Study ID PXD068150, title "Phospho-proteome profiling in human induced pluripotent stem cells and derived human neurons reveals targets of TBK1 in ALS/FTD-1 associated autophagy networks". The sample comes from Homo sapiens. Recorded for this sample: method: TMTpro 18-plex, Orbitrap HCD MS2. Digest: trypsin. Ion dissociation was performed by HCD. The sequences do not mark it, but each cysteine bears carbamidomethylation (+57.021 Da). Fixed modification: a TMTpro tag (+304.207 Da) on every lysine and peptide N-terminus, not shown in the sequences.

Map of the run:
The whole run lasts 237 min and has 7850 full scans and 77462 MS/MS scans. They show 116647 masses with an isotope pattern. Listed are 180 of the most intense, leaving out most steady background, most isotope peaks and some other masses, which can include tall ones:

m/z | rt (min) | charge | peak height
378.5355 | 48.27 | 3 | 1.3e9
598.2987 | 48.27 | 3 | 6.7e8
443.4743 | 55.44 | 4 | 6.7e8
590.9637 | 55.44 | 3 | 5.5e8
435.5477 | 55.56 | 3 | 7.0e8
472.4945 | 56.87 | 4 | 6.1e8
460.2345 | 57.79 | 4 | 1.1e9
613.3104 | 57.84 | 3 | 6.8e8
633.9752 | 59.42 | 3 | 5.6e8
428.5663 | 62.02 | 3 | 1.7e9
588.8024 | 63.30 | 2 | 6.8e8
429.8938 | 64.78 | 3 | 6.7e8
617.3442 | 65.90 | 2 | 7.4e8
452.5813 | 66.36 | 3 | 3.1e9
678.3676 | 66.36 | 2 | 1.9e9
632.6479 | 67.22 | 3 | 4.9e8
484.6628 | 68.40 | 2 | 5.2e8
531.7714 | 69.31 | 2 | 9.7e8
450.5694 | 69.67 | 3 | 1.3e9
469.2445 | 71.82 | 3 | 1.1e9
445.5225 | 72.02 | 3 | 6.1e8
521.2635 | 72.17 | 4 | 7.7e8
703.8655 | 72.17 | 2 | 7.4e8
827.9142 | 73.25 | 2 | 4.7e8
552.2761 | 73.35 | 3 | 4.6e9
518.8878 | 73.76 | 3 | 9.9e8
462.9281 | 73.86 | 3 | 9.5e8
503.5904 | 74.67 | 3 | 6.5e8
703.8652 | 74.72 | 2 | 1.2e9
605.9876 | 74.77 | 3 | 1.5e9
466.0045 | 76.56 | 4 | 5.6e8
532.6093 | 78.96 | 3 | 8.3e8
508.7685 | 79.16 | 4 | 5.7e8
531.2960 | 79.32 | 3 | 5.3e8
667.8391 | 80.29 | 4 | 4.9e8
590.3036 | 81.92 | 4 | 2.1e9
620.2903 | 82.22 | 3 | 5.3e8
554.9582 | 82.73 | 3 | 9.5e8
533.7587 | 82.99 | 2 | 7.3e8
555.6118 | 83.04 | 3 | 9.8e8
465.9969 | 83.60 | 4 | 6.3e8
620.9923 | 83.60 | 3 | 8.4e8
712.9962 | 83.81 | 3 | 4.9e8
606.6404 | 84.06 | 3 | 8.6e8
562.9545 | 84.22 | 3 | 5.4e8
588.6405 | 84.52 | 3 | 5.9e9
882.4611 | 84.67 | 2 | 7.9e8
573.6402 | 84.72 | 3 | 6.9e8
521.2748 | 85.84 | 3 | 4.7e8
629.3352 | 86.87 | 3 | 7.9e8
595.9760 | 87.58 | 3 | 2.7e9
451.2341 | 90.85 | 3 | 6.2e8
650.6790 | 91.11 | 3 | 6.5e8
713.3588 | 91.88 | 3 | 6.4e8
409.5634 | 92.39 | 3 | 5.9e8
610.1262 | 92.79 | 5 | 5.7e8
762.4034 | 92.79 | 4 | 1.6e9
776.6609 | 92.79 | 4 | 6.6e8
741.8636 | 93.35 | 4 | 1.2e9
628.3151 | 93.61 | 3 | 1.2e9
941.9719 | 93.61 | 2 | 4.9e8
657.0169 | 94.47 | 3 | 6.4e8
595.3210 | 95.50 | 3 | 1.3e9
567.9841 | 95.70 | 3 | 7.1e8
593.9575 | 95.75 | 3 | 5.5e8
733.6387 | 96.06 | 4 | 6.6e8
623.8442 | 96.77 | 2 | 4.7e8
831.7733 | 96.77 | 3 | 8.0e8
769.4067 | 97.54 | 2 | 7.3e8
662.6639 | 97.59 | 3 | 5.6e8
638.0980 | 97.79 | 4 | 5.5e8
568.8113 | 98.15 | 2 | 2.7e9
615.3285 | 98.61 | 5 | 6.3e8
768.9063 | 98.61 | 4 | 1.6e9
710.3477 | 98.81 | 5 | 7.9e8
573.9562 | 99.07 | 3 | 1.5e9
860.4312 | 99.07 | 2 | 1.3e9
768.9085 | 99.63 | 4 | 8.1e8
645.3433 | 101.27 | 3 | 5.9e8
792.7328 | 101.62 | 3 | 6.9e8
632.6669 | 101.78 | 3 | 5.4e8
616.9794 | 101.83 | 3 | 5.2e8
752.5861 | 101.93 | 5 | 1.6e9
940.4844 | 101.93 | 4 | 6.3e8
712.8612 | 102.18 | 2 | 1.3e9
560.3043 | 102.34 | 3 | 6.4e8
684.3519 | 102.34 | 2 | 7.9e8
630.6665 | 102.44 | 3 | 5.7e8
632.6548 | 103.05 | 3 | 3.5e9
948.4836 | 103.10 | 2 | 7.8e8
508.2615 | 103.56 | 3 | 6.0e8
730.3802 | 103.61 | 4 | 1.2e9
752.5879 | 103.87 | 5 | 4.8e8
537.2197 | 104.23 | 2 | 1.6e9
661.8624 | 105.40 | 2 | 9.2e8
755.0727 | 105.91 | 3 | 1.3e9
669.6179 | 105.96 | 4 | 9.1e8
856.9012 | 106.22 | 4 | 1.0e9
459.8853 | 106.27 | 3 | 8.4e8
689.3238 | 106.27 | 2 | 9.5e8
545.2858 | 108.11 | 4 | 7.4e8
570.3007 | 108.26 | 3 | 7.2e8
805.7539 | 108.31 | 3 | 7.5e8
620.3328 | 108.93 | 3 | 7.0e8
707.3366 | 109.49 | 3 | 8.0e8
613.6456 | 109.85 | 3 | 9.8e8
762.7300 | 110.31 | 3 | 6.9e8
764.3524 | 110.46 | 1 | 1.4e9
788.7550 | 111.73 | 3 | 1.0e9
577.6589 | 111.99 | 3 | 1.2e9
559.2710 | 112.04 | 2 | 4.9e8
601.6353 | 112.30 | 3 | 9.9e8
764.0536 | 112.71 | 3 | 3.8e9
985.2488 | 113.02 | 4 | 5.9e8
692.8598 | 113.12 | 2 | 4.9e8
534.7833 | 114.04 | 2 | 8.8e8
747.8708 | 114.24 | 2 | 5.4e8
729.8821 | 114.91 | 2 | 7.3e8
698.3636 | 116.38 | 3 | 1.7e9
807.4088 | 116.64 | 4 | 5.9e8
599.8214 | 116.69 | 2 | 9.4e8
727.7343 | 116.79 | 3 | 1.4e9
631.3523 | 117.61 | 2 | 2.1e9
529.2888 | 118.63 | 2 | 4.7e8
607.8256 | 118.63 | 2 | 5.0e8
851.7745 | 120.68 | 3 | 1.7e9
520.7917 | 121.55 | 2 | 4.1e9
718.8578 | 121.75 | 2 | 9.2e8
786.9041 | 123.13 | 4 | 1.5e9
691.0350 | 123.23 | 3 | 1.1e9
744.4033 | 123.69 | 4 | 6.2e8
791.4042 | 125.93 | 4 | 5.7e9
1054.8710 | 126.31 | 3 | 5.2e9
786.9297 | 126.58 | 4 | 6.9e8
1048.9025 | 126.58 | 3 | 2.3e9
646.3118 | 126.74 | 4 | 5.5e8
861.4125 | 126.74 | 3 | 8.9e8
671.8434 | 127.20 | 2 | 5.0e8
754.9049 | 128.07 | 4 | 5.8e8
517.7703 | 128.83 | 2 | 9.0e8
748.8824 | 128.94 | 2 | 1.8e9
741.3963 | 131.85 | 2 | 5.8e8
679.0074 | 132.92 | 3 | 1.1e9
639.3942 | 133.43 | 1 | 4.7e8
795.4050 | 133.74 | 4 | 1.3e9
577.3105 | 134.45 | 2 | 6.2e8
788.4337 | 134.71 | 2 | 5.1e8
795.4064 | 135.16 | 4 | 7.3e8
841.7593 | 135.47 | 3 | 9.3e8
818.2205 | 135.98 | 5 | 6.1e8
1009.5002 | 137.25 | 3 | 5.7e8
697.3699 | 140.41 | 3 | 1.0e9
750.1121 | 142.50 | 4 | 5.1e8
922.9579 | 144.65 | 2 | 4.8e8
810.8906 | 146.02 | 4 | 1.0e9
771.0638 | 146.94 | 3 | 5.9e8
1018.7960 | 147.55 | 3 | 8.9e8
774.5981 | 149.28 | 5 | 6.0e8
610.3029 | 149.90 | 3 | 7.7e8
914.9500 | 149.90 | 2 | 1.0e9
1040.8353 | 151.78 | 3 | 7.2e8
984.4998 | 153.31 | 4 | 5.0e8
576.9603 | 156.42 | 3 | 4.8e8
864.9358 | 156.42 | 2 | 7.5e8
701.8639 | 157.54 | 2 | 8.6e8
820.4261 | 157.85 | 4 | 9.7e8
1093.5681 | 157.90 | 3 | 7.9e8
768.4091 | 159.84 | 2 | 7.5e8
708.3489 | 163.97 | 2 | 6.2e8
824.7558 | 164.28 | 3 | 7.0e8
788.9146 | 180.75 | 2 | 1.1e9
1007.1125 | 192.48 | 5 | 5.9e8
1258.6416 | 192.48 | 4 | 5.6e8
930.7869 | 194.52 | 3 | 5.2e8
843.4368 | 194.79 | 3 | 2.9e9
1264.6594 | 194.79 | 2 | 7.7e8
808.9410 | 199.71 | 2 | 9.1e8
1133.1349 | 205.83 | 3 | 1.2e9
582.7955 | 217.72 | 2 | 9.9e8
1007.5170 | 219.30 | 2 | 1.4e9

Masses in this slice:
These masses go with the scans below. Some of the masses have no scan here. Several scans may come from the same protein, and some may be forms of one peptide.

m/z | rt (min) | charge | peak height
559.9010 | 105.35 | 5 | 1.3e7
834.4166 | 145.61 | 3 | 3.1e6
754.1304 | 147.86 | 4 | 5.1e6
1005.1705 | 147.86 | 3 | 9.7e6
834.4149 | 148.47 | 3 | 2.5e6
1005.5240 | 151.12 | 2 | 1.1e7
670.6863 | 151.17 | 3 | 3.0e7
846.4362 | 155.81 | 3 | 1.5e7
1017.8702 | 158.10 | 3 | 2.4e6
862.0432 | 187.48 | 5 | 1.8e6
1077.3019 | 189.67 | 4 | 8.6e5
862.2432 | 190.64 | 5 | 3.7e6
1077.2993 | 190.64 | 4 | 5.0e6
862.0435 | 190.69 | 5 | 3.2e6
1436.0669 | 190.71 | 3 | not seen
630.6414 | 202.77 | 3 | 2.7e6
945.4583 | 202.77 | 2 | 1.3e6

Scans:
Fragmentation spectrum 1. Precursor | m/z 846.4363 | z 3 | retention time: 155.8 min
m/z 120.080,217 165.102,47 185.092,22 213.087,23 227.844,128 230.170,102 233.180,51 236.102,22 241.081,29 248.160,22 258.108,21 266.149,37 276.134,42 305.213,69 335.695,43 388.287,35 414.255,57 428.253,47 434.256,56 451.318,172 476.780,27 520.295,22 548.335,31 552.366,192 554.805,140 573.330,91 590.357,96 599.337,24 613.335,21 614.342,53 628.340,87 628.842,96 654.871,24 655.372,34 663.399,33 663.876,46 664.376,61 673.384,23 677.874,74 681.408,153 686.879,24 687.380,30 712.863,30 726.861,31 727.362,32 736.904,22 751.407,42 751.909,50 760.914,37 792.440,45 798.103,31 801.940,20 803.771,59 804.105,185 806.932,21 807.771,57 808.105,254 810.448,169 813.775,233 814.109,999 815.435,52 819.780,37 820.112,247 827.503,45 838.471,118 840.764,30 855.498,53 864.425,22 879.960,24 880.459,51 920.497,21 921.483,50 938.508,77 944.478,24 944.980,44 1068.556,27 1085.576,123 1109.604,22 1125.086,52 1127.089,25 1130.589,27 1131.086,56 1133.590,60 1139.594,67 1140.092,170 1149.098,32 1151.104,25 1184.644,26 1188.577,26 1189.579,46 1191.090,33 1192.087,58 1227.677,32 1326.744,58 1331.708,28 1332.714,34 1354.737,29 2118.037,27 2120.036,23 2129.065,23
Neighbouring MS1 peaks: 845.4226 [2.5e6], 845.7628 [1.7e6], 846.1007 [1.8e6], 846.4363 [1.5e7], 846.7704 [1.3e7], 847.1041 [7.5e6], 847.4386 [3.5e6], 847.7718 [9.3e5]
Likeliest peptide: ERPPAPSS[Phospho]FVFQEETK
Estimated confidence: 0.90
Other contenders: ERPPAPS[Phospho]SFVFQEETK - 0.05
Source protein: A-kinase anchor protein 12 (AKAP12, Q02952)
Assigned peaks, taking the likeliest candidate: y1 at 451.318, y2 at 552.366, y3 at 681.408, y4 at 810.448, y5 at 938.508, y6 at 1085.576, y7 at 1184.644, y8 at 1331.708, b1 at 434.256, b2 at 590.357, b5 at 855.498, b5^2 at 428.253, b6^2 at 476.780, b7^2 at 520.295, b10^2 at 726.861, b12^2 at 864.425, y3-H2O at 663.399, y3-NH3 at 664.376, y4-H2O at 792.440, y5-H2O at 920.497, y5-NH3 at 921.483, y6-NH3 at 1068.556, b2-NH3 at 573.330, b3-NH3^2 at 335.695, b5-NH3 at 838.471, b8-H2O at 1188.577, b8-H3PO4^2 at 554.805, b9-H3PO4^2 at 628.340, b10-H3PO4 at 1354.737, b10-H3PO4^2 at 677.874, b11-H3PO4^2 at 751.407, b12-H3PO4^2 at 815.435, b13-H3PO4^2 at 879.960, b14-H3PO4^2 at 944.478, a5 at 827.503, precursor-H3PO4^3 at 813.775, precursor-NH3^3 at 840.764, int. PS at 185.092, int. QE at 258.108, int. PPA at 266.149, int. FQ at 276.134, imm F at 120.080, tag ion at 305.213, b9-H3PO4^2 13C at 628.842, b10^2 13C at 727.362, b11-H3PO4^2 13C at 751.909, b14-H3PO4^2 13C at 944.980, y8 13C at 1332.714

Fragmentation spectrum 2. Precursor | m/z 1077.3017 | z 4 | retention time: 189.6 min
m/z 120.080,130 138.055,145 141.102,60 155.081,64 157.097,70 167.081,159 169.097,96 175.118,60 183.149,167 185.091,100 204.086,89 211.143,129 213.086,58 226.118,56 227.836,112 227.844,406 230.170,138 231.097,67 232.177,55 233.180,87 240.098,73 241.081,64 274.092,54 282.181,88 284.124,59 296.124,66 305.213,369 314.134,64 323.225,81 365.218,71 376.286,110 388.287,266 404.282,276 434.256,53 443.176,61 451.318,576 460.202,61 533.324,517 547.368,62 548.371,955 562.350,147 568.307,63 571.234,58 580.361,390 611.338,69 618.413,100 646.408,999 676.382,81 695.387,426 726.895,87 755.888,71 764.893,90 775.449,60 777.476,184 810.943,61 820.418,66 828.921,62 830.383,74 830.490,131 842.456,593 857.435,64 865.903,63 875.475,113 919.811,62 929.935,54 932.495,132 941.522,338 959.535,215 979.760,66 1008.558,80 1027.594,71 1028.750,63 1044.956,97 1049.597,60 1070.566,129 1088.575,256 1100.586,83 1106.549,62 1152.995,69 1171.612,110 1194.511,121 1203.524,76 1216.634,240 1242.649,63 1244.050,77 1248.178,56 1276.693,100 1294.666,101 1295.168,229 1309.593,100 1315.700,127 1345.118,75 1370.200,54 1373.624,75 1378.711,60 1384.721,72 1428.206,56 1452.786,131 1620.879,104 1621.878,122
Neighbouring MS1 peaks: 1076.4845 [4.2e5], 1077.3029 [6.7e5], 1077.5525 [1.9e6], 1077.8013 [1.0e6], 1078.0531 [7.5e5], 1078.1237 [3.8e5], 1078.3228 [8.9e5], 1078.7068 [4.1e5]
Likeliest peptide: VELPSEEQVSGS[Phospho]QGPSEEKPAPLATEVFDEK
Estimated confidence: 0.50
Other contenders: VELPSEEQVS[Phospho]GSQGPSEEKPAPLATEVFDEK - 0.50
Source protein: A-kinase anchor protein 12 (AKAP12, Q02952)
Assigned peaks, taking the likeliest candidate: y1 at 451.318, y2 at 580.361, y3 at 695.387, y4 at 842.456, y5 at 941.522, y6 at 1070.566, y7 at 1171.612, y8 at 1242.649, y10 at 1452.786, y10^2 at 726.895, y12 at 1620.879, y12^2 at 810.943, y17^2 at 1248.178, y18^2 at 1276.693, b1 at 404.282, b2 at 533.324, b3 at 646.408, b5 at 830.490, b6 at 959.535, b7 at 1088.575, b8 at 1216.634, b9 at 1315.700, y2-H2O at 562.350, b10-H2O at 1384.721, b19-H3PO4^2 at 1294.666, b21-H3PO4^2 at 1378.711, a1 at 376.286, a3 at 618.413, int. PA-CO at 141.102, int. GP at 155.081, int. PS-CO at 157.097, int. PS-H2O at 167.081, int. PA at 169.097, int. LP-CO at 183.149, int. PS at 185.091, int. LP at 211.143, int. TE-H2O at 213.086, int. TE at 231.097, int. APL at 282.181, int. PSE-H2O at 296.124, int. PSE at 314.134, int. PSEE at 443.176, int. PSEEQ at 571.234, int. PLATEV at 611.338, int. PSEEK at 875.475, imm F at 120.080, tag ion at 305.213, b19-H3PO4^2 13C at 1295.168, y12 13C at 1621.878

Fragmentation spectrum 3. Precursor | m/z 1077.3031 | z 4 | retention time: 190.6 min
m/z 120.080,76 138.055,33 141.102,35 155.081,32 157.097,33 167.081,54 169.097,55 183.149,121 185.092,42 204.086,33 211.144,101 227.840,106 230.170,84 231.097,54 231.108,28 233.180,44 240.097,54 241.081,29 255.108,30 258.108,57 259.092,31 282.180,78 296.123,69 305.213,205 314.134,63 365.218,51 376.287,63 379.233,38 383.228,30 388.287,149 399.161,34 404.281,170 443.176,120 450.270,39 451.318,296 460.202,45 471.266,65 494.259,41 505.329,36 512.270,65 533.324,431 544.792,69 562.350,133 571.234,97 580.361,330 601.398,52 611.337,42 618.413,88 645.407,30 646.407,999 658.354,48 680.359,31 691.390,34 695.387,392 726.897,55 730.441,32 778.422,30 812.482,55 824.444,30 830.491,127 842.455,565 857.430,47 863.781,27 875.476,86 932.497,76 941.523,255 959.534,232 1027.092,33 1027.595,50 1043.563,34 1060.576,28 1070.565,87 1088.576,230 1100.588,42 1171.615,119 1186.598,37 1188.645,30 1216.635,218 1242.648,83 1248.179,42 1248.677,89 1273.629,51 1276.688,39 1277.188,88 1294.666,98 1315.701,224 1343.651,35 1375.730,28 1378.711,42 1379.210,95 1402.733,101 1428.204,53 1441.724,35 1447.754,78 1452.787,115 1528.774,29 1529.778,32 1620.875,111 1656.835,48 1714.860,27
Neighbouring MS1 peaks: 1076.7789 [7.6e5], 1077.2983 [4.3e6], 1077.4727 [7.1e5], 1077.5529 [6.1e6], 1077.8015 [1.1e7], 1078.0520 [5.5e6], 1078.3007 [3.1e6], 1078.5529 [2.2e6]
Likeliest peptide: VELPSEEQVSGS[Phospho]QGPSEEKPAPLATEVFDEK
Estimated confidence: 0.90
Other contenders: VELPSEEQVS[Phospho]GSQGPSEEKPAPLATEVFDEK - 0.05
Source protein: A-kinase anchor protein 12 (AKAP12, Q02952)
Assigned peaks, taking the likeliest candidate: y1 at 451.318, y2 at 580.361, y3 at 695.387, y4 at 842.455, y5 at 941.523, y5^2 at 471.266, y6 at 1070.565, y7 at 1171.615, y8 at 1242.648, y10 at 1452.787, y10^2 at 726.897, y12 at 1620.875, y13^2 at 1027.092, y17^2 at 1248.179, y18^2 at 1276.688, b1 at 404.281, b2 at 533.324, b3 at 646.407, b5 at 830.491, b6 at 959.534, b7 at 1088.576, b8 at 1216.635, b9 at 1315.701, b10 at 1402.733, b19^2 at 1343.651, y2-H2O at 562.350, y4-H2O at 824.444, b5-H2O at 812.482, b12-H3PO4 at 1528.774, b13-H3PO4 at 1656.835, b19-H3PO4^2 at 1294.666, b21-H3PO4^2 at 1378.711, a1 at 376.287, a2 at 505.329, a3 at 618.413, a7 at 1060.576, a8 at 1188.645, int. PA-CO at 141.102, int. GP at 155.081, int. PS-CO at 157.097, int. PS-H2O at 167.081, int. PA at 169.097, int. LP-CO at 183.149, int. PS at 185.092, int. LP at 211.144, int. TE at 231.097, int. EQ-H2O at 240.097, int. EE-H2O at 241.081, int. EQ at 258.108, int. EE at 259.092, int. APL at 282.180, int. PSE-H2O at 296.123, int. PSE at 314.134, int. PAPL at 379.233, int. PLAT at 383.228, int. PSEE at 443.176, int. PAPLA at 450.270, int. PLATE at 512.270, int. PSEEQ at 571.234, int. KPA at 601.398, int. PLATEV at 611.337, int. EEK at 691.390, int. EKPA at 730.441, int. SEEK at 778.422, int. PSEEK at 875.476, imm F at 120.080, tag ion at 305.213, y13^2 13C at 1027.595, y17^2 13C at 1248.677, y18^2 13C at 1277.188, b21-H3PO4^2 13C at 1379.210, b12-H3PO4 13C at 1529.778

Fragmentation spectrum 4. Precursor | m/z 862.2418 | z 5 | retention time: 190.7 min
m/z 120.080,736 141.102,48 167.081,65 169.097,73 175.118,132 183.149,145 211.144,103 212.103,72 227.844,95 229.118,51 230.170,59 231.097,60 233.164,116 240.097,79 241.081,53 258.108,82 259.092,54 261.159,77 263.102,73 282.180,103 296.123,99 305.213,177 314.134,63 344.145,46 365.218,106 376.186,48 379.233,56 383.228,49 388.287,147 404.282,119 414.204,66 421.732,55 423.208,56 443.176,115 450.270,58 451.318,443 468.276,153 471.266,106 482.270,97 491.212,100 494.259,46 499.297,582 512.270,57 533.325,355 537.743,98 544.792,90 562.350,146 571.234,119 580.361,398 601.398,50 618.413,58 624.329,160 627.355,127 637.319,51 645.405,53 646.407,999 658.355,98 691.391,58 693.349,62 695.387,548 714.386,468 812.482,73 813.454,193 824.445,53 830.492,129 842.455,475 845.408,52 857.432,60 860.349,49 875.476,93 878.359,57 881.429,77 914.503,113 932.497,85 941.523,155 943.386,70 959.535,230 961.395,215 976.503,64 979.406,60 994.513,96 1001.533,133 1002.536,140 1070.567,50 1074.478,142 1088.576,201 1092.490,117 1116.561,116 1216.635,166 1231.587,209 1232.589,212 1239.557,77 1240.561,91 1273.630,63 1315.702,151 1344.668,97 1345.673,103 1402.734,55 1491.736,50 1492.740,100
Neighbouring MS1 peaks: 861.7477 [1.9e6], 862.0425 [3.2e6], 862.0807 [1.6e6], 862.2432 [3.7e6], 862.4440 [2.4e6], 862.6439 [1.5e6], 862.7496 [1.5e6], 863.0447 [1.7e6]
Likeliest peptide: VELPSEEQVSGS[Phospho]QGPSEEKPAPLATEVFDEK as its M+1 isotope
Estimated confidence: 0.50
Other contenders: VELPSEEQVSGSQGPSEEKPAPLAT[Phospho]EVFDEK as its M+1 isotope - 0.30; VELPSEEQVSGSQGPS[Phospho]EEKPAPLATEVFDEK as its M+1 isotope - 0.15; VELPSEEQVS[Phospho]GSQGPSEEKPAPLATEVFDEK as its M+1 isotope - 0.05
Source protein: A-kinase anchor protein 12 (AKAP12, Q02952)
Assigned peaks, taking the likeliest candidate: y1 at 451.318, y2 at 580.361, y3 at 695.387, y4 at 842.455, y4^2 at 421.732, y5 at 941.523, y5^2 at 471.266, y6 at 1070.567, y25^3 at 1116.561, b1 at 404.282, b2 at 533.325, b3 at 646.407, b5 at 830.492, b6 at 959.535, b7 at 1088.576, b8 at 1216.635, b9 at 1315.702, b10 at 1402.734, y2-H2O at 562.350, y4-H2O at 824.445, b5-H2O at 812.482, a3 at 618.413, int. PA-CO at 141.102, int. PA at 169.097, int. LP-CO at 183.149, int. LP at 211.144, int. EV at 229.118, int. TE at 231.097, int. EQ-H2O at 240.097, int. EE-H2O at 241.081, int. EQ at 258.108, int. EE at 259.092, int. FD at 263.102, int. APL at 282.180, int. PSE-H2O at 296.123, int. PSE at 314.134, int. EVF at 376.186, int. PAPL at 379.233, int. PLAT at 383.228, int. PSEE at 443.176, int. PAPLA at 450.270, int. EVFD at 491.212, int. PLATE at 512.270, int. PSEEQ at 571.234, int. KPA at 601.398, int. EEK at 691.391, int. PSEEK at 875.476, imm F at 120.080, tag ion at 305.213

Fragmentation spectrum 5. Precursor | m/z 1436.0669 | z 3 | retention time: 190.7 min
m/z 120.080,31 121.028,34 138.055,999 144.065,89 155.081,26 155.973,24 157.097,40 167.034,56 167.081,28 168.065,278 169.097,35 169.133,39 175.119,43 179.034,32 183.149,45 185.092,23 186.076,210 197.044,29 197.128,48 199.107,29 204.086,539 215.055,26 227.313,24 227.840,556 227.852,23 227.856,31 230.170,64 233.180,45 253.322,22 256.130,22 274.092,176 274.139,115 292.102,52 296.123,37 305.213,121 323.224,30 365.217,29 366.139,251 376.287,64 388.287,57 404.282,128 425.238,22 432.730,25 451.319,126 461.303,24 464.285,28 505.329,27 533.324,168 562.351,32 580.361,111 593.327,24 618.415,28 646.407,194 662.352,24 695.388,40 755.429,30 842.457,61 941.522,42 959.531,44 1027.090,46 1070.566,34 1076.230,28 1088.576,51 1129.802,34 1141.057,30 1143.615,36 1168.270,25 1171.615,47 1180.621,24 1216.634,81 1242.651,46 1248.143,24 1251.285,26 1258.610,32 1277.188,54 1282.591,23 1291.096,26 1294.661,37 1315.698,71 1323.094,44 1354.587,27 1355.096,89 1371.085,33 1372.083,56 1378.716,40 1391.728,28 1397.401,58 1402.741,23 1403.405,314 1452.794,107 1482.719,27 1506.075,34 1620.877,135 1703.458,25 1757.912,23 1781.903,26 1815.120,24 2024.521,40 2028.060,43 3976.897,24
Likeliest peptide: VELPSEEQVSGS[Phospho]QGPSEEKPAPLATEVFDEK
Estimated confidence: 0.50
Other contenders: VELPSEEQVSGSQGPS[Phospho]EEKPAPLATEVFDEK - 0.40; VELPSEEQVS[Phospho]GSQGPSEEKPAPLATEVFDEK - 0.10
Source protein: A-kinase anchor protein 12 (AKAP12, Q02952)
Assigned peaks, taking the likeliest candidate: y1 at 451.319, y2 at 580.361, y3 at 695.388, y4 at 842.457, y5 at 941.522, y6 at 1070.566, y7 at 1171.615, y8 at 1242.651, y10 at 1452.794, y12 at 1620.877, y13^2 at 1027.090, b1 at 404.282, b2 at 533.324, b3 at 646.407, b6 at 959.531, b7 at 1088.576, b8 at 1216.634, b9 at 1315.698, b10 at 1402.741, y2-H2O at 562.351, y28-H3PO4^2 at 1781.903, b19-H3PO4^2 at 1294.661, b21-H3PO4^2 at 1378.716, a1 at 376.287, a2 at 505.329, a3 at 618.415, precursor-H3PO4^3 at 1403.405, imm F at 120.080, tag ion at 305.213

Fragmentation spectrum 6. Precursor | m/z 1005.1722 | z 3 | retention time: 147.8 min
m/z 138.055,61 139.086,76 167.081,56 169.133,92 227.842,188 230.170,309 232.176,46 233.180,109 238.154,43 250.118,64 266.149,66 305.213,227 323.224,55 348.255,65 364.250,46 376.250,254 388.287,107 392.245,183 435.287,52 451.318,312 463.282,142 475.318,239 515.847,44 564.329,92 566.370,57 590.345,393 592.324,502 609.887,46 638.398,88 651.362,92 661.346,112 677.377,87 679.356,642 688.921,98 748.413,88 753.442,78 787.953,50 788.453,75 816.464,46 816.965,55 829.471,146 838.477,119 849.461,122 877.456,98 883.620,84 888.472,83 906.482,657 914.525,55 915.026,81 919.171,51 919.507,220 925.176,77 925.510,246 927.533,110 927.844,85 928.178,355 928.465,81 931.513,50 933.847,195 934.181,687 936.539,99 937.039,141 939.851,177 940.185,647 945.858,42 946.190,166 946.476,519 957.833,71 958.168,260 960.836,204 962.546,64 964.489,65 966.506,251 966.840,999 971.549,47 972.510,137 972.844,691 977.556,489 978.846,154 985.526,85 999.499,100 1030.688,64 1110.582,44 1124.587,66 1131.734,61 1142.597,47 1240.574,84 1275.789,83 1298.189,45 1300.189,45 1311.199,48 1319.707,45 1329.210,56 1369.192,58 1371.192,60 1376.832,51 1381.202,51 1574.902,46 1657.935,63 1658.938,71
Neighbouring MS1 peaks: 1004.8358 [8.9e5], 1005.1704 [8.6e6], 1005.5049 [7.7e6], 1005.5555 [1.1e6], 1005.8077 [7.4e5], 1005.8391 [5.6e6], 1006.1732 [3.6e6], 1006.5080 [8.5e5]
Likeliest peptide: SAESPTS[Phospho]PVTS[Phospho]ETGSTFKK
Estimated confidence: 0.95
Source protein: A-kinase anchor protein 12 (AKAP12, Q02952)
Assigned peaks: y1 at 451.318, y2 at 883.620, y3 at 1030.688, y3^2 at 515.847, y4 at 1131.734, y4^2 at 566.370, y5^2 at 609.887, y6 at 1275.789, y6^2 at 638.398, y7 at 1376.832, y7^2 at 688.921, y8^2 at 753.442, y12^2 at 985.526, b1 at 392.245, b2 at 463.282, b3 at 592.324, b4 at 679.356, b6 at 877.456, b9 at 1240.574, y9-H3PO4 at 1574.902, y9-H3PO4^2 at 787.953, y10-H3PO4^2 at 838.477, y12-H3PO4^2 at 936.539, b4-H2O at 661.346, b7-H3PO4 at 946.476, b9-H3PO4 at 1142.597, a1 at 364.250, a2 at 435.287, a3 at 564.329, a4 at 651.362, a6 at 849.461, precursor-H3PO4^3 at 972.510, precursor-NH3^3 at 999.499, tag ion at 305.213, y9-H3PO4^2 13C at 788.453, y12-H3PO4^2 13C at 937.039

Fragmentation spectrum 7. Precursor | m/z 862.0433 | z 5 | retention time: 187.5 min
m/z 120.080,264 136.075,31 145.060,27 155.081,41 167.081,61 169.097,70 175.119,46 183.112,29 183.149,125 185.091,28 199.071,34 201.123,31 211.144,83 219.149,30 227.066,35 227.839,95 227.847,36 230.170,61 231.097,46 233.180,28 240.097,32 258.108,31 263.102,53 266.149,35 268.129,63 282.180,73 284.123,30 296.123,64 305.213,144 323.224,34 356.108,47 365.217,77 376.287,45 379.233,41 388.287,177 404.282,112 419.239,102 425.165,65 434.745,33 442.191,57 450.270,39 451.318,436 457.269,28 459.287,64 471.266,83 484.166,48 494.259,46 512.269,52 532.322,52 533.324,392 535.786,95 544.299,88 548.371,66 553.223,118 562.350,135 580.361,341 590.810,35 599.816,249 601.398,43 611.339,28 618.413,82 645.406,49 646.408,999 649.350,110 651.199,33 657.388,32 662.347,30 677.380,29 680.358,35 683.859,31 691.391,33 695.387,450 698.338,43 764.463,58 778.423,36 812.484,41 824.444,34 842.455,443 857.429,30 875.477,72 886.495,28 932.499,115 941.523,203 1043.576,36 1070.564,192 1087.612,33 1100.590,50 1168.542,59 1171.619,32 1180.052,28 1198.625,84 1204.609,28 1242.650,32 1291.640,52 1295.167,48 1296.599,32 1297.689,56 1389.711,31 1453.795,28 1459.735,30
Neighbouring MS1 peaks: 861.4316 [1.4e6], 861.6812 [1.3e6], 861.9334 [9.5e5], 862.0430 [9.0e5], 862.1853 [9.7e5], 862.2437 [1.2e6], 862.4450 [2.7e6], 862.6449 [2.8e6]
The same neutral mass as scan 3, in a different charge state, but 3 min earlier. A modification may sit on another residue here, which would move the fragments between the two sites. The peaks in common include that scan's y2, y3, y4, y5, y5^2, y6, y7 and y8.
Likeliest peptide: VELPS[Phospho]EEQVSGSQGPSEEKPAPLATEVFDEK
Estimated confidence: 0.99
Source protein: A-kinase anchor protein 12 (AKAP12, Q02952)
Assigned peaks: y1 at 451.318, y2 at 580.361, y3 at 695.387, y4 at 842.455, y5 at 941.523, y5^2 at 471.266, y6 at 1070.564, y6^2 at 535.786, y7 at 1171.619, y8 at 1242.650, b1 at 404.282, b2 at 533.324, b3 at 646.408, b7 at 1168.542, b8 at 1296.599, y2-H2O at 562.350, y3-H2O at 677.380, y4-H2O at 824.444, b5-H3PO4 at 812.484, b8-H3PO4 at 1198.625, b9-H3PO4 at 1297.689, a1 at 376.287, a3 at 618.413, int. SG at 145.060, int. GP at 155.081, int. PS-H2O at 167.081, int. PA at 169.097, int. LP-CO at 183.149, int. PS at 185.091, int. LP at 211.144, int. TE at 231.097, int. EQ-H2O at 240.097, int. EQ at 258.108, int. FD at 263.102, int. PAP at 266.149, int. APL at 282.180, int. PAPL at 379.233, int. PAPLA at 450.270, int. PLATE at 512.269, int. KPA at 601.398, int. PLATEV at 611.339, int. PS[Phospho]EEQ at 651.199, int. EEK at 691.391, int. SEEK at 778.423, int. PSEEK at 875.477, imm F at 120.080, tag ion at 305.213

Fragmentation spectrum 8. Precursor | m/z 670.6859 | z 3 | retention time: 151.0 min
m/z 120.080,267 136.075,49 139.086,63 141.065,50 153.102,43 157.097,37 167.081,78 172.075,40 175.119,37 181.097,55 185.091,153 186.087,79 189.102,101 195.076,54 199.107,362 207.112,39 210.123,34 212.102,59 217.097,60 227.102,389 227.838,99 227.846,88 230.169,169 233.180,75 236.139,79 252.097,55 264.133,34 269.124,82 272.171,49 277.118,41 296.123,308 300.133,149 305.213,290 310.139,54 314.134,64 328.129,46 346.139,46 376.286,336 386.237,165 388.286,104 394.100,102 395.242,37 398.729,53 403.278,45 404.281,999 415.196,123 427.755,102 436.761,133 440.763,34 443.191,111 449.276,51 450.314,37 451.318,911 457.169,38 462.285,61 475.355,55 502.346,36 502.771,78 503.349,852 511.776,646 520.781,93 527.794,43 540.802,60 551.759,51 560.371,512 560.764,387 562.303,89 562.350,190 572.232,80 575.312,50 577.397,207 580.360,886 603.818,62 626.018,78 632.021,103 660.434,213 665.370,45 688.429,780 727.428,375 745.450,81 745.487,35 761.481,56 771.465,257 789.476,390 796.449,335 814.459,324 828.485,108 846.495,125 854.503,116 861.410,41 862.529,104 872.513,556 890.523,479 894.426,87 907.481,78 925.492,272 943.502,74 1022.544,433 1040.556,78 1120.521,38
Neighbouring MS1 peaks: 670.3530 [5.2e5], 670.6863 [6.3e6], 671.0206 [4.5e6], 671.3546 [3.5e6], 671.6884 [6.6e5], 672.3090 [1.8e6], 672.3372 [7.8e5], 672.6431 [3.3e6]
Likeliest peptide: VVGQTTPES[Phospho]FEK
Estimated confidence: 0.98
Source protein: A-kinase anchor protein 12 (AKAP12, Q02952)
Assigned peaks: y1 at 451.318, y2 at 580.360, y3 at 727.428, y4 at 894.426, y6 at 1120.521, y6^2 at 560.764, b1 at 404.281, b2 at 503.349, b3 at 560.371, b4 at 688.429, b5 at 789.476, b6 at 890.523, y2-H2O at 562.350, y4-H3PO4 at 796.449, y4-H3PO4^2 at 398.729, y5-H3PO4 at 925.492, y6-H3PO4 at 1022.544, y6-H3PO4^2 at 511.776, y6-H2O^2 at 551.759, y7-H3PO4^2 at 562.303, b5-H2O at 771.465, b6-H2O at 872.513, a1 at 376.286, a2 at 475.355, a4 at 660.434, a5 at 761.481, a6 at 862.529, int. VG at 157.097, int. TP-H2O at 181.097, int. GQ at 186.087, int. TP at 199.107, int. PE at 227.102, int. FE at 277.118, int. PES[Phospho] at 394.100, imm F at 120.080, tag ion at 305.213

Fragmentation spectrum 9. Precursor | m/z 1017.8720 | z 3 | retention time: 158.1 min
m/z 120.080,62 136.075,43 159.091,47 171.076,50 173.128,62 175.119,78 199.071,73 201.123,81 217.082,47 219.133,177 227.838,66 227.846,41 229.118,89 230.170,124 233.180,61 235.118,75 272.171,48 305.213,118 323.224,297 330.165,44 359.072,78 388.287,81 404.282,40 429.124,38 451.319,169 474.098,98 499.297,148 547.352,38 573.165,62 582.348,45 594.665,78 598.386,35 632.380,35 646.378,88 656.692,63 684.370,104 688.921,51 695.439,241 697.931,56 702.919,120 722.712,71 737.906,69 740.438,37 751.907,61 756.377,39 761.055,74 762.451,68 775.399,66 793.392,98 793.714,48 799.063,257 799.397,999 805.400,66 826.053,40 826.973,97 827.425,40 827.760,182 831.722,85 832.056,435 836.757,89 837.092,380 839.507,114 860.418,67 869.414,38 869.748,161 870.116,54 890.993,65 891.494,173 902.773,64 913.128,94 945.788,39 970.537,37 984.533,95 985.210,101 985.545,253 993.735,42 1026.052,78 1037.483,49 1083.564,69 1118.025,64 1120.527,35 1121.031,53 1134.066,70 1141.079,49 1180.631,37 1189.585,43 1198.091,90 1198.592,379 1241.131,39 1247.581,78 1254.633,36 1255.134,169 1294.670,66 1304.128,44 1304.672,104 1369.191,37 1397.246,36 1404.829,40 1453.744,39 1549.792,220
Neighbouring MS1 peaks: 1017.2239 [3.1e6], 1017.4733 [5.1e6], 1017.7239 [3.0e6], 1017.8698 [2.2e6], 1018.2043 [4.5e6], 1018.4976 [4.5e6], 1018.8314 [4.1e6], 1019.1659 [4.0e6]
Likeliest peptide: VKEES[Phospho]QLPGTGGPEDVLQPVQR
Estimated confidence: 0.90
Source protein: A-kinase anchor protein 12 (AKAP12, Q02952)
Assigned peaks: y1 at 175.119, y4 at 499.297, y6 at 740.438, y7 at 839.507, y10 at 1180.631, y12 at 1294.670, y15 at 1549.792, y15^2 at 775.399, b1 at 404.282, b7^2 at 751.907, b5-H3PO4^2 at 582.348, b6-H3PO4^2 at 646.378, b7-H3PO4 at 1404.829, b7-H3PO4^2 at 702.919, precursor-H3PO4^3 at 985.210, tag ion at 305.213, precursor-H3PO4^3 13C at 985.545

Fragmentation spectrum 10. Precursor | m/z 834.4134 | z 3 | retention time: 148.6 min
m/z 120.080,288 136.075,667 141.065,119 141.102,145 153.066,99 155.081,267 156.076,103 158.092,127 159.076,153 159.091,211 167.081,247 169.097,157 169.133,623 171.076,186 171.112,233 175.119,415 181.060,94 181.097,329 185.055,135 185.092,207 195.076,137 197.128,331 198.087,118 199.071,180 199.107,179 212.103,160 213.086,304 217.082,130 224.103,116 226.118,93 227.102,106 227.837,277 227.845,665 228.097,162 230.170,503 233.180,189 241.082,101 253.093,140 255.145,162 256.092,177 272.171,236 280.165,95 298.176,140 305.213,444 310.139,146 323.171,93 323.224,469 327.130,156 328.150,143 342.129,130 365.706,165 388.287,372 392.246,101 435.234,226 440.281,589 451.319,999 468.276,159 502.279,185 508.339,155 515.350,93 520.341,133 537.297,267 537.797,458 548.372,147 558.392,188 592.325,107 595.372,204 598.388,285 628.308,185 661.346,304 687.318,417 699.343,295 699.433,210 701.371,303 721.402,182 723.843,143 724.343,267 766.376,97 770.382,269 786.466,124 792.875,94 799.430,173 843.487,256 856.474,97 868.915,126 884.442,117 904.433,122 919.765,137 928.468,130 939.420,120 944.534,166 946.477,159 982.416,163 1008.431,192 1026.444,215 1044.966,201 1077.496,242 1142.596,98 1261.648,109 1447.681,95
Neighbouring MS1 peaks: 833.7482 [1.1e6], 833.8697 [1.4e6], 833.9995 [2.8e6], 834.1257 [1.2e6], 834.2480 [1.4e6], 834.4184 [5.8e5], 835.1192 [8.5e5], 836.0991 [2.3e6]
Against scan 6, this peptide measures about 512.28 Da lighter. The peaks in common include that scan's b1, b3 and y1.
Likeliest peptide: SAES[Phospho]PTSPVTSETGSTFK
Estimated confidence: 0.95
Source protein: A-kinase anchor protein 12 (AKAP12, Q02952)
Assigned peaks: y1 at 451.319, y2 at 598.388, y3 at 699.433, y4 at 786.466, y5 at 843.487, y6 at 944.534, y7^2 at 537.297, y9 at 1261.648, b1 at 392.246, b3 at 592.325, b4-H3PO4 at 661.346, b6-H2O at 939.420, b7-H3PO4 at 946.477, b7-H2O at 1026.444, b9-H3PO4 at 1142.596, imm F at 120.080, tag ion at 305.213

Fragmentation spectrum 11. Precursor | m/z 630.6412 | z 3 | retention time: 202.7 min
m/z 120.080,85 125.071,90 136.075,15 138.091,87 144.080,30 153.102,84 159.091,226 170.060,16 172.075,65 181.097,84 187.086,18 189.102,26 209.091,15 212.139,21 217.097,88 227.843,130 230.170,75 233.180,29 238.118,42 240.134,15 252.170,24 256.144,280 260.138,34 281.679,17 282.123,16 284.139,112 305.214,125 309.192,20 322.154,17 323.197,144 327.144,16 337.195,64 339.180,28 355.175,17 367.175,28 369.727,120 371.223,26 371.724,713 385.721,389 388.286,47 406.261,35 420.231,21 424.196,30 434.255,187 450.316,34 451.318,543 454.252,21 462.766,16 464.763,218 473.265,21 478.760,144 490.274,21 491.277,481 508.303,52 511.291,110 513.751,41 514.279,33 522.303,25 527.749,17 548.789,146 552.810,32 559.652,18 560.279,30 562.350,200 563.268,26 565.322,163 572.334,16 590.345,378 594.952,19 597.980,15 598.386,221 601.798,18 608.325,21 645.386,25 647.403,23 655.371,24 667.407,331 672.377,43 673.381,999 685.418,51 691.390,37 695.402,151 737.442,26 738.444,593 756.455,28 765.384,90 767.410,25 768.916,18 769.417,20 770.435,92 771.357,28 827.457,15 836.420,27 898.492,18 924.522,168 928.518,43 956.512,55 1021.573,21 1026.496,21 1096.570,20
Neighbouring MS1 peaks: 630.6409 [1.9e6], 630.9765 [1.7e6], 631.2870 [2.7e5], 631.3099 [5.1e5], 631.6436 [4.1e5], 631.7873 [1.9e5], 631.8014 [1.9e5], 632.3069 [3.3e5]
Likeliest peptide: EGVT[Phospho]PWAS[Phospho]FK
Estimated confidence: 0.99
Source protein: A-kinase anchor protein 12 (AKAP12, Q02952)
Assigned peaks: y1 at 451.318, y2 at 598.386, y3 at 765.384, y4 at 836.420, y6^2 at 560.279, b1 at 434.255, b2 at 491.277, b3 at 590.345, b4 at 771.357, y3-H3PO4 at 667.407, y4-H3PO4 at 738.444, y4-H3PO4^2 at 369.727, y5-H3PO4 at 924.522, y5-H3PO4^2 at 462.766, y6-H3PO4 at 1021.573, y6-H3PO4^2 at 511.291, y7-H3PO4^2 at 601.798, b2-H2O at 473.265, b3-H2O at 572.334, b4-H3PO4 at 673.381, b5-H3PO4 at 770.435, b6-H3PO4 at 956.512, a1 at 406.261, a3 at 562.350, precursor-H3PO4^3 at 597.980, int. PW-CO at 256.144, int. PW at 284.139, int. PWA at 355.175, imm F at 120.080, imm W at 159.091, tag ion at 305.214

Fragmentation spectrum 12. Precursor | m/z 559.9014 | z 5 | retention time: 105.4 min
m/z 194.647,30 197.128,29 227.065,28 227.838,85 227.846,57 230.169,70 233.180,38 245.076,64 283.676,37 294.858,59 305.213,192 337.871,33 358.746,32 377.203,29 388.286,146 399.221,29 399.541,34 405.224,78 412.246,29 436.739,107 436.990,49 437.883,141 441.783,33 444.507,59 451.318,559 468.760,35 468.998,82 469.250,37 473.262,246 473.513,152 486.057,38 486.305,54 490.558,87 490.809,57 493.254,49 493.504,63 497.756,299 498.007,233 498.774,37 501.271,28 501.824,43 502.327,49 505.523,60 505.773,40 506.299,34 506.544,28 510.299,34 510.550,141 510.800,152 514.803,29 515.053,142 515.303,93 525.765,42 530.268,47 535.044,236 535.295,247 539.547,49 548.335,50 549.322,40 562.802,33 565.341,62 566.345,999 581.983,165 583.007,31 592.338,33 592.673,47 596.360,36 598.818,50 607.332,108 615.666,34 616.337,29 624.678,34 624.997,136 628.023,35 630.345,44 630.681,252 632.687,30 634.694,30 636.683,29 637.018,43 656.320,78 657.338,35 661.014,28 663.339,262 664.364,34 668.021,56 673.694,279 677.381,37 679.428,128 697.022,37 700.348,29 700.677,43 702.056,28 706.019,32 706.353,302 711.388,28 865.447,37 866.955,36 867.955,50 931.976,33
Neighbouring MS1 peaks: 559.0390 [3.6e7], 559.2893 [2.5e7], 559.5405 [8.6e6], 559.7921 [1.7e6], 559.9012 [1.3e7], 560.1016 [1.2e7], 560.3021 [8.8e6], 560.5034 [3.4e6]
Likeliest peptide: VRRPS[Phospho]ESDKEDELDK
Estimated confidence: 0.80
Other contenders: VRRPSES[Phospho]DKEDELDK - 0.20
Source protein: A-kinase anchor protein 12 (AKAP12, Q02952)
Assigned peaks, taking the likeliest candidate: y1 at 451.318, y2 at 566.345, y2^2 at 283.676, y3 at 679.428, b3^2 at 358.746, b7^3 at 399.541, b8^2 at 656.320, b8^3 at 437.883, b9^3 at 581.983, b10^3 at 624.997, b11^3 at 663.339, b12^3 at 706.353, y2-H2O at 548.335, y2-NH3 at 549.322, b5-H3PO4^2 at 441.783, b6-H3PO4^2 at 506.299, b8-H3PO4^2 at 607.332, int. DKE at 677.381, tag ion at 305.213

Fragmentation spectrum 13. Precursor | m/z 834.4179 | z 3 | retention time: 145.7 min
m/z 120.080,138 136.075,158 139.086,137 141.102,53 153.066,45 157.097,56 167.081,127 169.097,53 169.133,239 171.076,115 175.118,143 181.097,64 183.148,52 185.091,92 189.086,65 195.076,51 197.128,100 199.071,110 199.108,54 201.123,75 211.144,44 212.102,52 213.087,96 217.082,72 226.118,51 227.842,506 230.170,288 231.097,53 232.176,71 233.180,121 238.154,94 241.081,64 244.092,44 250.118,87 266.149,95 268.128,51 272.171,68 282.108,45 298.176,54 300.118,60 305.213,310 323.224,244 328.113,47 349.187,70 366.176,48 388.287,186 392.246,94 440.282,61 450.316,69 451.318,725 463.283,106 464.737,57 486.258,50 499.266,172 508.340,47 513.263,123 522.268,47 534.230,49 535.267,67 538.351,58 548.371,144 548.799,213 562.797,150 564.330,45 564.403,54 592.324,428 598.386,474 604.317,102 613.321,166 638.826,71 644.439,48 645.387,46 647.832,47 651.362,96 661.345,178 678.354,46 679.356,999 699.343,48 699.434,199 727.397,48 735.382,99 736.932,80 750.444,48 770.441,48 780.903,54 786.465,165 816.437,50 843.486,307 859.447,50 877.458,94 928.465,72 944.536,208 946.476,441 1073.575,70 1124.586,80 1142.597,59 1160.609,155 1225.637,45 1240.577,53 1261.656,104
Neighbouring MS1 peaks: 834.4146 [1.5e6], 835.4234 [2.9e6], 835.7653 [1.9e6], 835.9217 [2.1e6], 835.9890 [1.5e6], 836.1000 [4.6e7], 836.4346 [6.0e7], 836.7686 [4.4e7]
The same precursor as scan 10, but 3 min earlier. A modification may sit on another residue here, which would move the fragments between the two sites. Shared peaks include that scan's b3, y1, y2, y3, y4, y5, y6 and y9.
Likeliest peptide: SAESPTS[Phospho]PVTSETGSTFK
Estimated confidence: 0.98
Source protein: A-kinase anchor protein 12 (AKAP12, Q02952)
Assigned peaks: y1 at 451.318, y2 at 598.386, y3 at 699.434, y4 at 786.465, y5 at 843.486, y6 at 944.536, y7 at 1073.575, y8 at 1160.609, y9 at 1261.656, b1 at 392.246, b2 at 463.283, b3 at 592.324, b4 at 679.356, b6 at 877.458, b9 at 1240.577, b4-H2O at 661.345, b6-H2O at 859.447, b7-H3PO4 at 946.476, b9-H3PO4 at 1142.597, a3 at 564.330, a4 at 651.362, int. SP-CO at 157.097, int. SP-H2O at 167.081, int. PV-CO at 169.133, int. TS-H2O at 171.076, int. PT-H2O at 181.097, int. SP at 185.091, int. TS at 189.086, int. PV at 197.128, int. ES-H2O at 199.071, int. PT at 199.108, int. VT at 201.123, int. ET-H2O at 213.087, int. ES at 217.082, int. ET at 231.097, int. PVT at 298.176, imm F at 120.080, tag ion at 305.213

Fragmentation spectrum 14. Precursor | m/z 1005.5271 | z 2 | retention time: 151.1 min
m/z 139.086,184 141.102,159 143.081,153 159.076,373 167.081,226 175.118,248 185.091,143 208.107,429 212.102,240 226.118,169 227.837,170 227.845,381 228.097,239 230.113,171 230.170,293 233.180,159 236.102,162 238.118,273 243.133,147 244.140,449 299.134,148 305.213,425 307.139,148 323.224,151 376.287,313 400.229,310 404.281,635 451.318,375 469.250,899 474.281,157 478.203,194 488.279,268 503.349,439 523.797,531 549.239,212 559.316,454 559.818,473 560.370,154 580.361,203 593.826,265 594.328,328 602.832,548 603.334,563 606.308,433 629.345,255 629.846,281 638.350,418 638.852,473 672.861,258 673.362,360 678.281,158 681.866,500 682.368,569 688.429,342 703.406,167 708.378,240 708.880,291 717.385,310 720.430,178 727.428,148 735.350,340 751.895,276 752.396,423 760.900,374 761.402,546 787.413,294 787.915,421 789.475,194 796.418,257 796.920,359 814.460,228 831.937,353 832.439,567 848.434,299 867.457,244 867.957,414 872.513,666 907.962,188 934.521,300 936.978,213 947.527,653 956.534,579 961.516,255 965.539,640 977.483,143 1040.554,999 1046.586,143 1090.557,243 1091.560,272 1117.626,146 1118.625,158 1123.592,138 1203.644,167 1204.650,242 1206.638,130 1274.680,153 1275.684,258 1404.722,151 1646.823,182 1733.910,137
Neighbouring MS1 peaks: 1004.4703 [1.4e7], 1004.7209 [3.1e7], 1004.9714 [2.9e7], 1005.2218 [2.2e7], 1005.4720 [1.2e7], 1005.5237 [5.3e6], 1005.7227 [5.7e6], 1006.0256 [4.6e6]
Same neutral mass as scan 8, at another charge and at about the same time. A modification may sit on another residue here, which would move the fragments between the two sites. The peaks in common include scan 8's b1, b2, b3, b4, b5, y1, y2 and y3.
Likeliest peptide: VVGQTT[Phospho]PESFEK
Estimated confidence: 0.99
Source protein: A-kinase anchor protein 12 (AKAP12, Q02952)
Assigned peaks: y1 at 451.318, y2 at 580.361, y3 at 727.428, y4 at 814.460, y6 at 1040.554, b1 at 404.281, b2 at 503.349, b3 at 560.370, b4 at 688.429, b5 at 789.475, y7-H3PO4 at 1123.592, b6-H3PO4 at 872.513, a1 at 376.287, precursor-H3PO4^2 at 956.534, tag ion at 305.213

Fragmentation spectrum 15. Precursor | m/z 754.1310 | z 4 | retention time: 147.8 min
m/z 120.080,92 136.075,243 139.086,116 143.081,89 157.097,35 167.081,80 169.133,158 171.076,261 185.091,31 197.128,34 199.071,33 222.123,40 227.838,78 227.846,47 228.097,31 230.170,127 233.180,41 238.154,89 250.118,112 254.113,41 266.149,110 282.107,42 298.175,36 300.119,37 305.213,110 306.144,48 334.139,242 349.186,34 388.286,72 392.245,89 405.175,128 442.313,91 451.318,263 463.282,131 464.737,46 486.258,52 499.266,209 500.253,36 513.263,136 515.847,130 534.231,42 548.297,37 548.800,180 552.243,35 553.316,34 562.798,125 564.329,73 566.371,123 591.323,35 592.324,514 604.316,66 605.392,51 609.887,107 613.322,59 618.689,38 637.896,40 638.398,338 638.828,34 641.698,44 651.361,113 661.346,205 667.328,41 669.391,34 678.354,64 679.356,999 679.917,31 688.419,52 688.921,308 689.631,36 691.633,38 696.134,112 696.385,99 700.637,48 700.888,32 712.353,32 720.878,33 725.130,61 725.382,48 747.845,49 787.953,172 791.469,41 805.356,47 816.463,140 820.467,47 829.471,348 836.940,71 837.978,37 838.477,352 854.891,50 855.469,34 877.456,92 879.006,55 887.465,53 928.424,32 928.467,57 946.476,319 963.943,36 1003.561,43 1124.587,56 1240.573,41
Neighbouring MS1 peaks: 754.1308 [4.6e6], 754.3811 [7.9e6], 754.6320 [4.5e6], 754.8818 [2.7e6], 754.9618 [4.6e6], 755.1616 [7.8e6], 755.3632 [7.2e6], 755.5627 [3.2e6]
Same neutral mass as scan 6, at another charge and at about the same time. Shared peaks include that scan's b6, b9, y1, y3^2, y4^2, y5^2, y6^2 and y7^2.
Likeliest peptide: SAESPTS[Phospho]PVTS[Phospho]ETGSTFKK
Estimated confidence: 0.80
Other contenders: SAESPTS[Phospho]PVTSET[Phospho]GSTFKK - 0.15
Source protein: A-kinase anchor protein 12 (AKAP12, Q02952)
Assigned peaks, taking the likeliest candidate: y1 at 451.318, y2^2 at 442.313, y3^2 at 515.847, y4^2 at 566.371, y5^2 at 609.887, y6^2 at 638.398, y7^2 at 688.921, y9^2 at 836.940, y10^2 at 887.465, b1 at 392.245, b2 at 463.282, b3 at 592.324, b4 at 679.356, b6 at 877.456, b9 at 1240.573, y7-H2O^2 at 679.917, y9-H3PO4^2 at 787.953, y10-H3PO4^2 at 838.477, b4-H2O at 661.346, b7-H3PO4 at 946.476, a3 at 564.329, a4 at 651.361, int. SP-CO at 157.097, int. SP-H2O at 167.081, int. PV-CO at 169.133, int. SP at 185.091, int. PV at 197.128, int. PVT at 298.175, imm F at 120.080, tag ion at 305.213

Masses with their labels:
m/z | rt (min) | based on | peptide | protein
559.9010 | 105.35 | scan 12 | VRRPS[Phospho]ESDKEDELDK (site uncertain) | AKAP12
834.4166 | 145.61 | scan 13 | SAESPTS[Phospho]PVTSETGSTFK | AKAP12
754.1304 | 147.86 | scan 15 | SAESPTS[Phospho]PVTS[Phospho]ETGSTFKK (site uncertain) | AKAP12
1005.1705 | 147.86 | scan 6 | SAESPTS[Phospho]PVTS[Phospho]ETGSTFKK | AKAP12
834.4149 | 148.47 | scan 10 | SAES[Phospho]PTSPVTSETGSTFK | AKAP12
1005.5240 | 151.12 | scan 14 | VVGQTT[Phospho]PESFEK | AKAP12
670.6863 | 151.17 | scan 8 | VVGQTTPES[Phospho]FEK | AKAP12
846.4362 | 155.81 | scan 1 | ERPPAPSS[Phospho]FVFQEETK (site uncertain) | AKAP12
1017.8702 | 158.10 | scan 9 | VKEES[Phospho]QLPGTGGPEDVLQPVQR | AKAP12
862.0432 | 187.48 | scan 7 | VELPS[Phospho]EEQVSGSQGPSEEKPAPLATEVFDEK | AKAP12
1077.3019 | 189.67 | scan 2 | VELPSEEQVSGS[Phospho]QGPSEEKPAPLATEVFDEK (site uncertain) | AKAP12
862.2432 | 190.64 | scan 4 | VELPSEEQVSGS[Phospho]QGPSEEKPAPLATEVFDEK as its M+1 isotope (site uncertain) | AKAP12
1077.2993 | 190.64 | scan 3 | VELPSEEQVSGS[Phospho]QGPSEEKPAPLATEVFDEK (site uncertain) | AKAP12
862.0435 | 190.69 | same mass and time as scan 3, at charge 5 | VELPSEEQVSGS[Phospho]QGPSEEKPAPLATEVFDEK (site uncertain) | AKAP12
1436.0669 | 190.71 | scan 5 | VELPSEEQVSGS[Phospho]QGPSEEKPAPLATEVFDEK (site uncertain) | AKAP12
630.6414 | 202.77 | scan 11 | EGVT[Phospho]PWAS[Phospho]FK | AKAP12
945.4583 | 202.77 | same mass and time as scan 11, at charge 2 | EGVT[Phospho]PWAS[Phospho]FK | AKAP12

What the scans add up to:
- Scans 1, 2, 3, 4, 5, 6, 7, 8, 9, 10, 11, 12, 13, 14 and 15: 8 peptides of A-kinase anchor protein 12 (AKAP12, Q02952). These scans cover residues 280-298, 377-407, 605-614, 623-637, 1050-1071, 1111-1122 and 1219-1234 of its 1782 residues.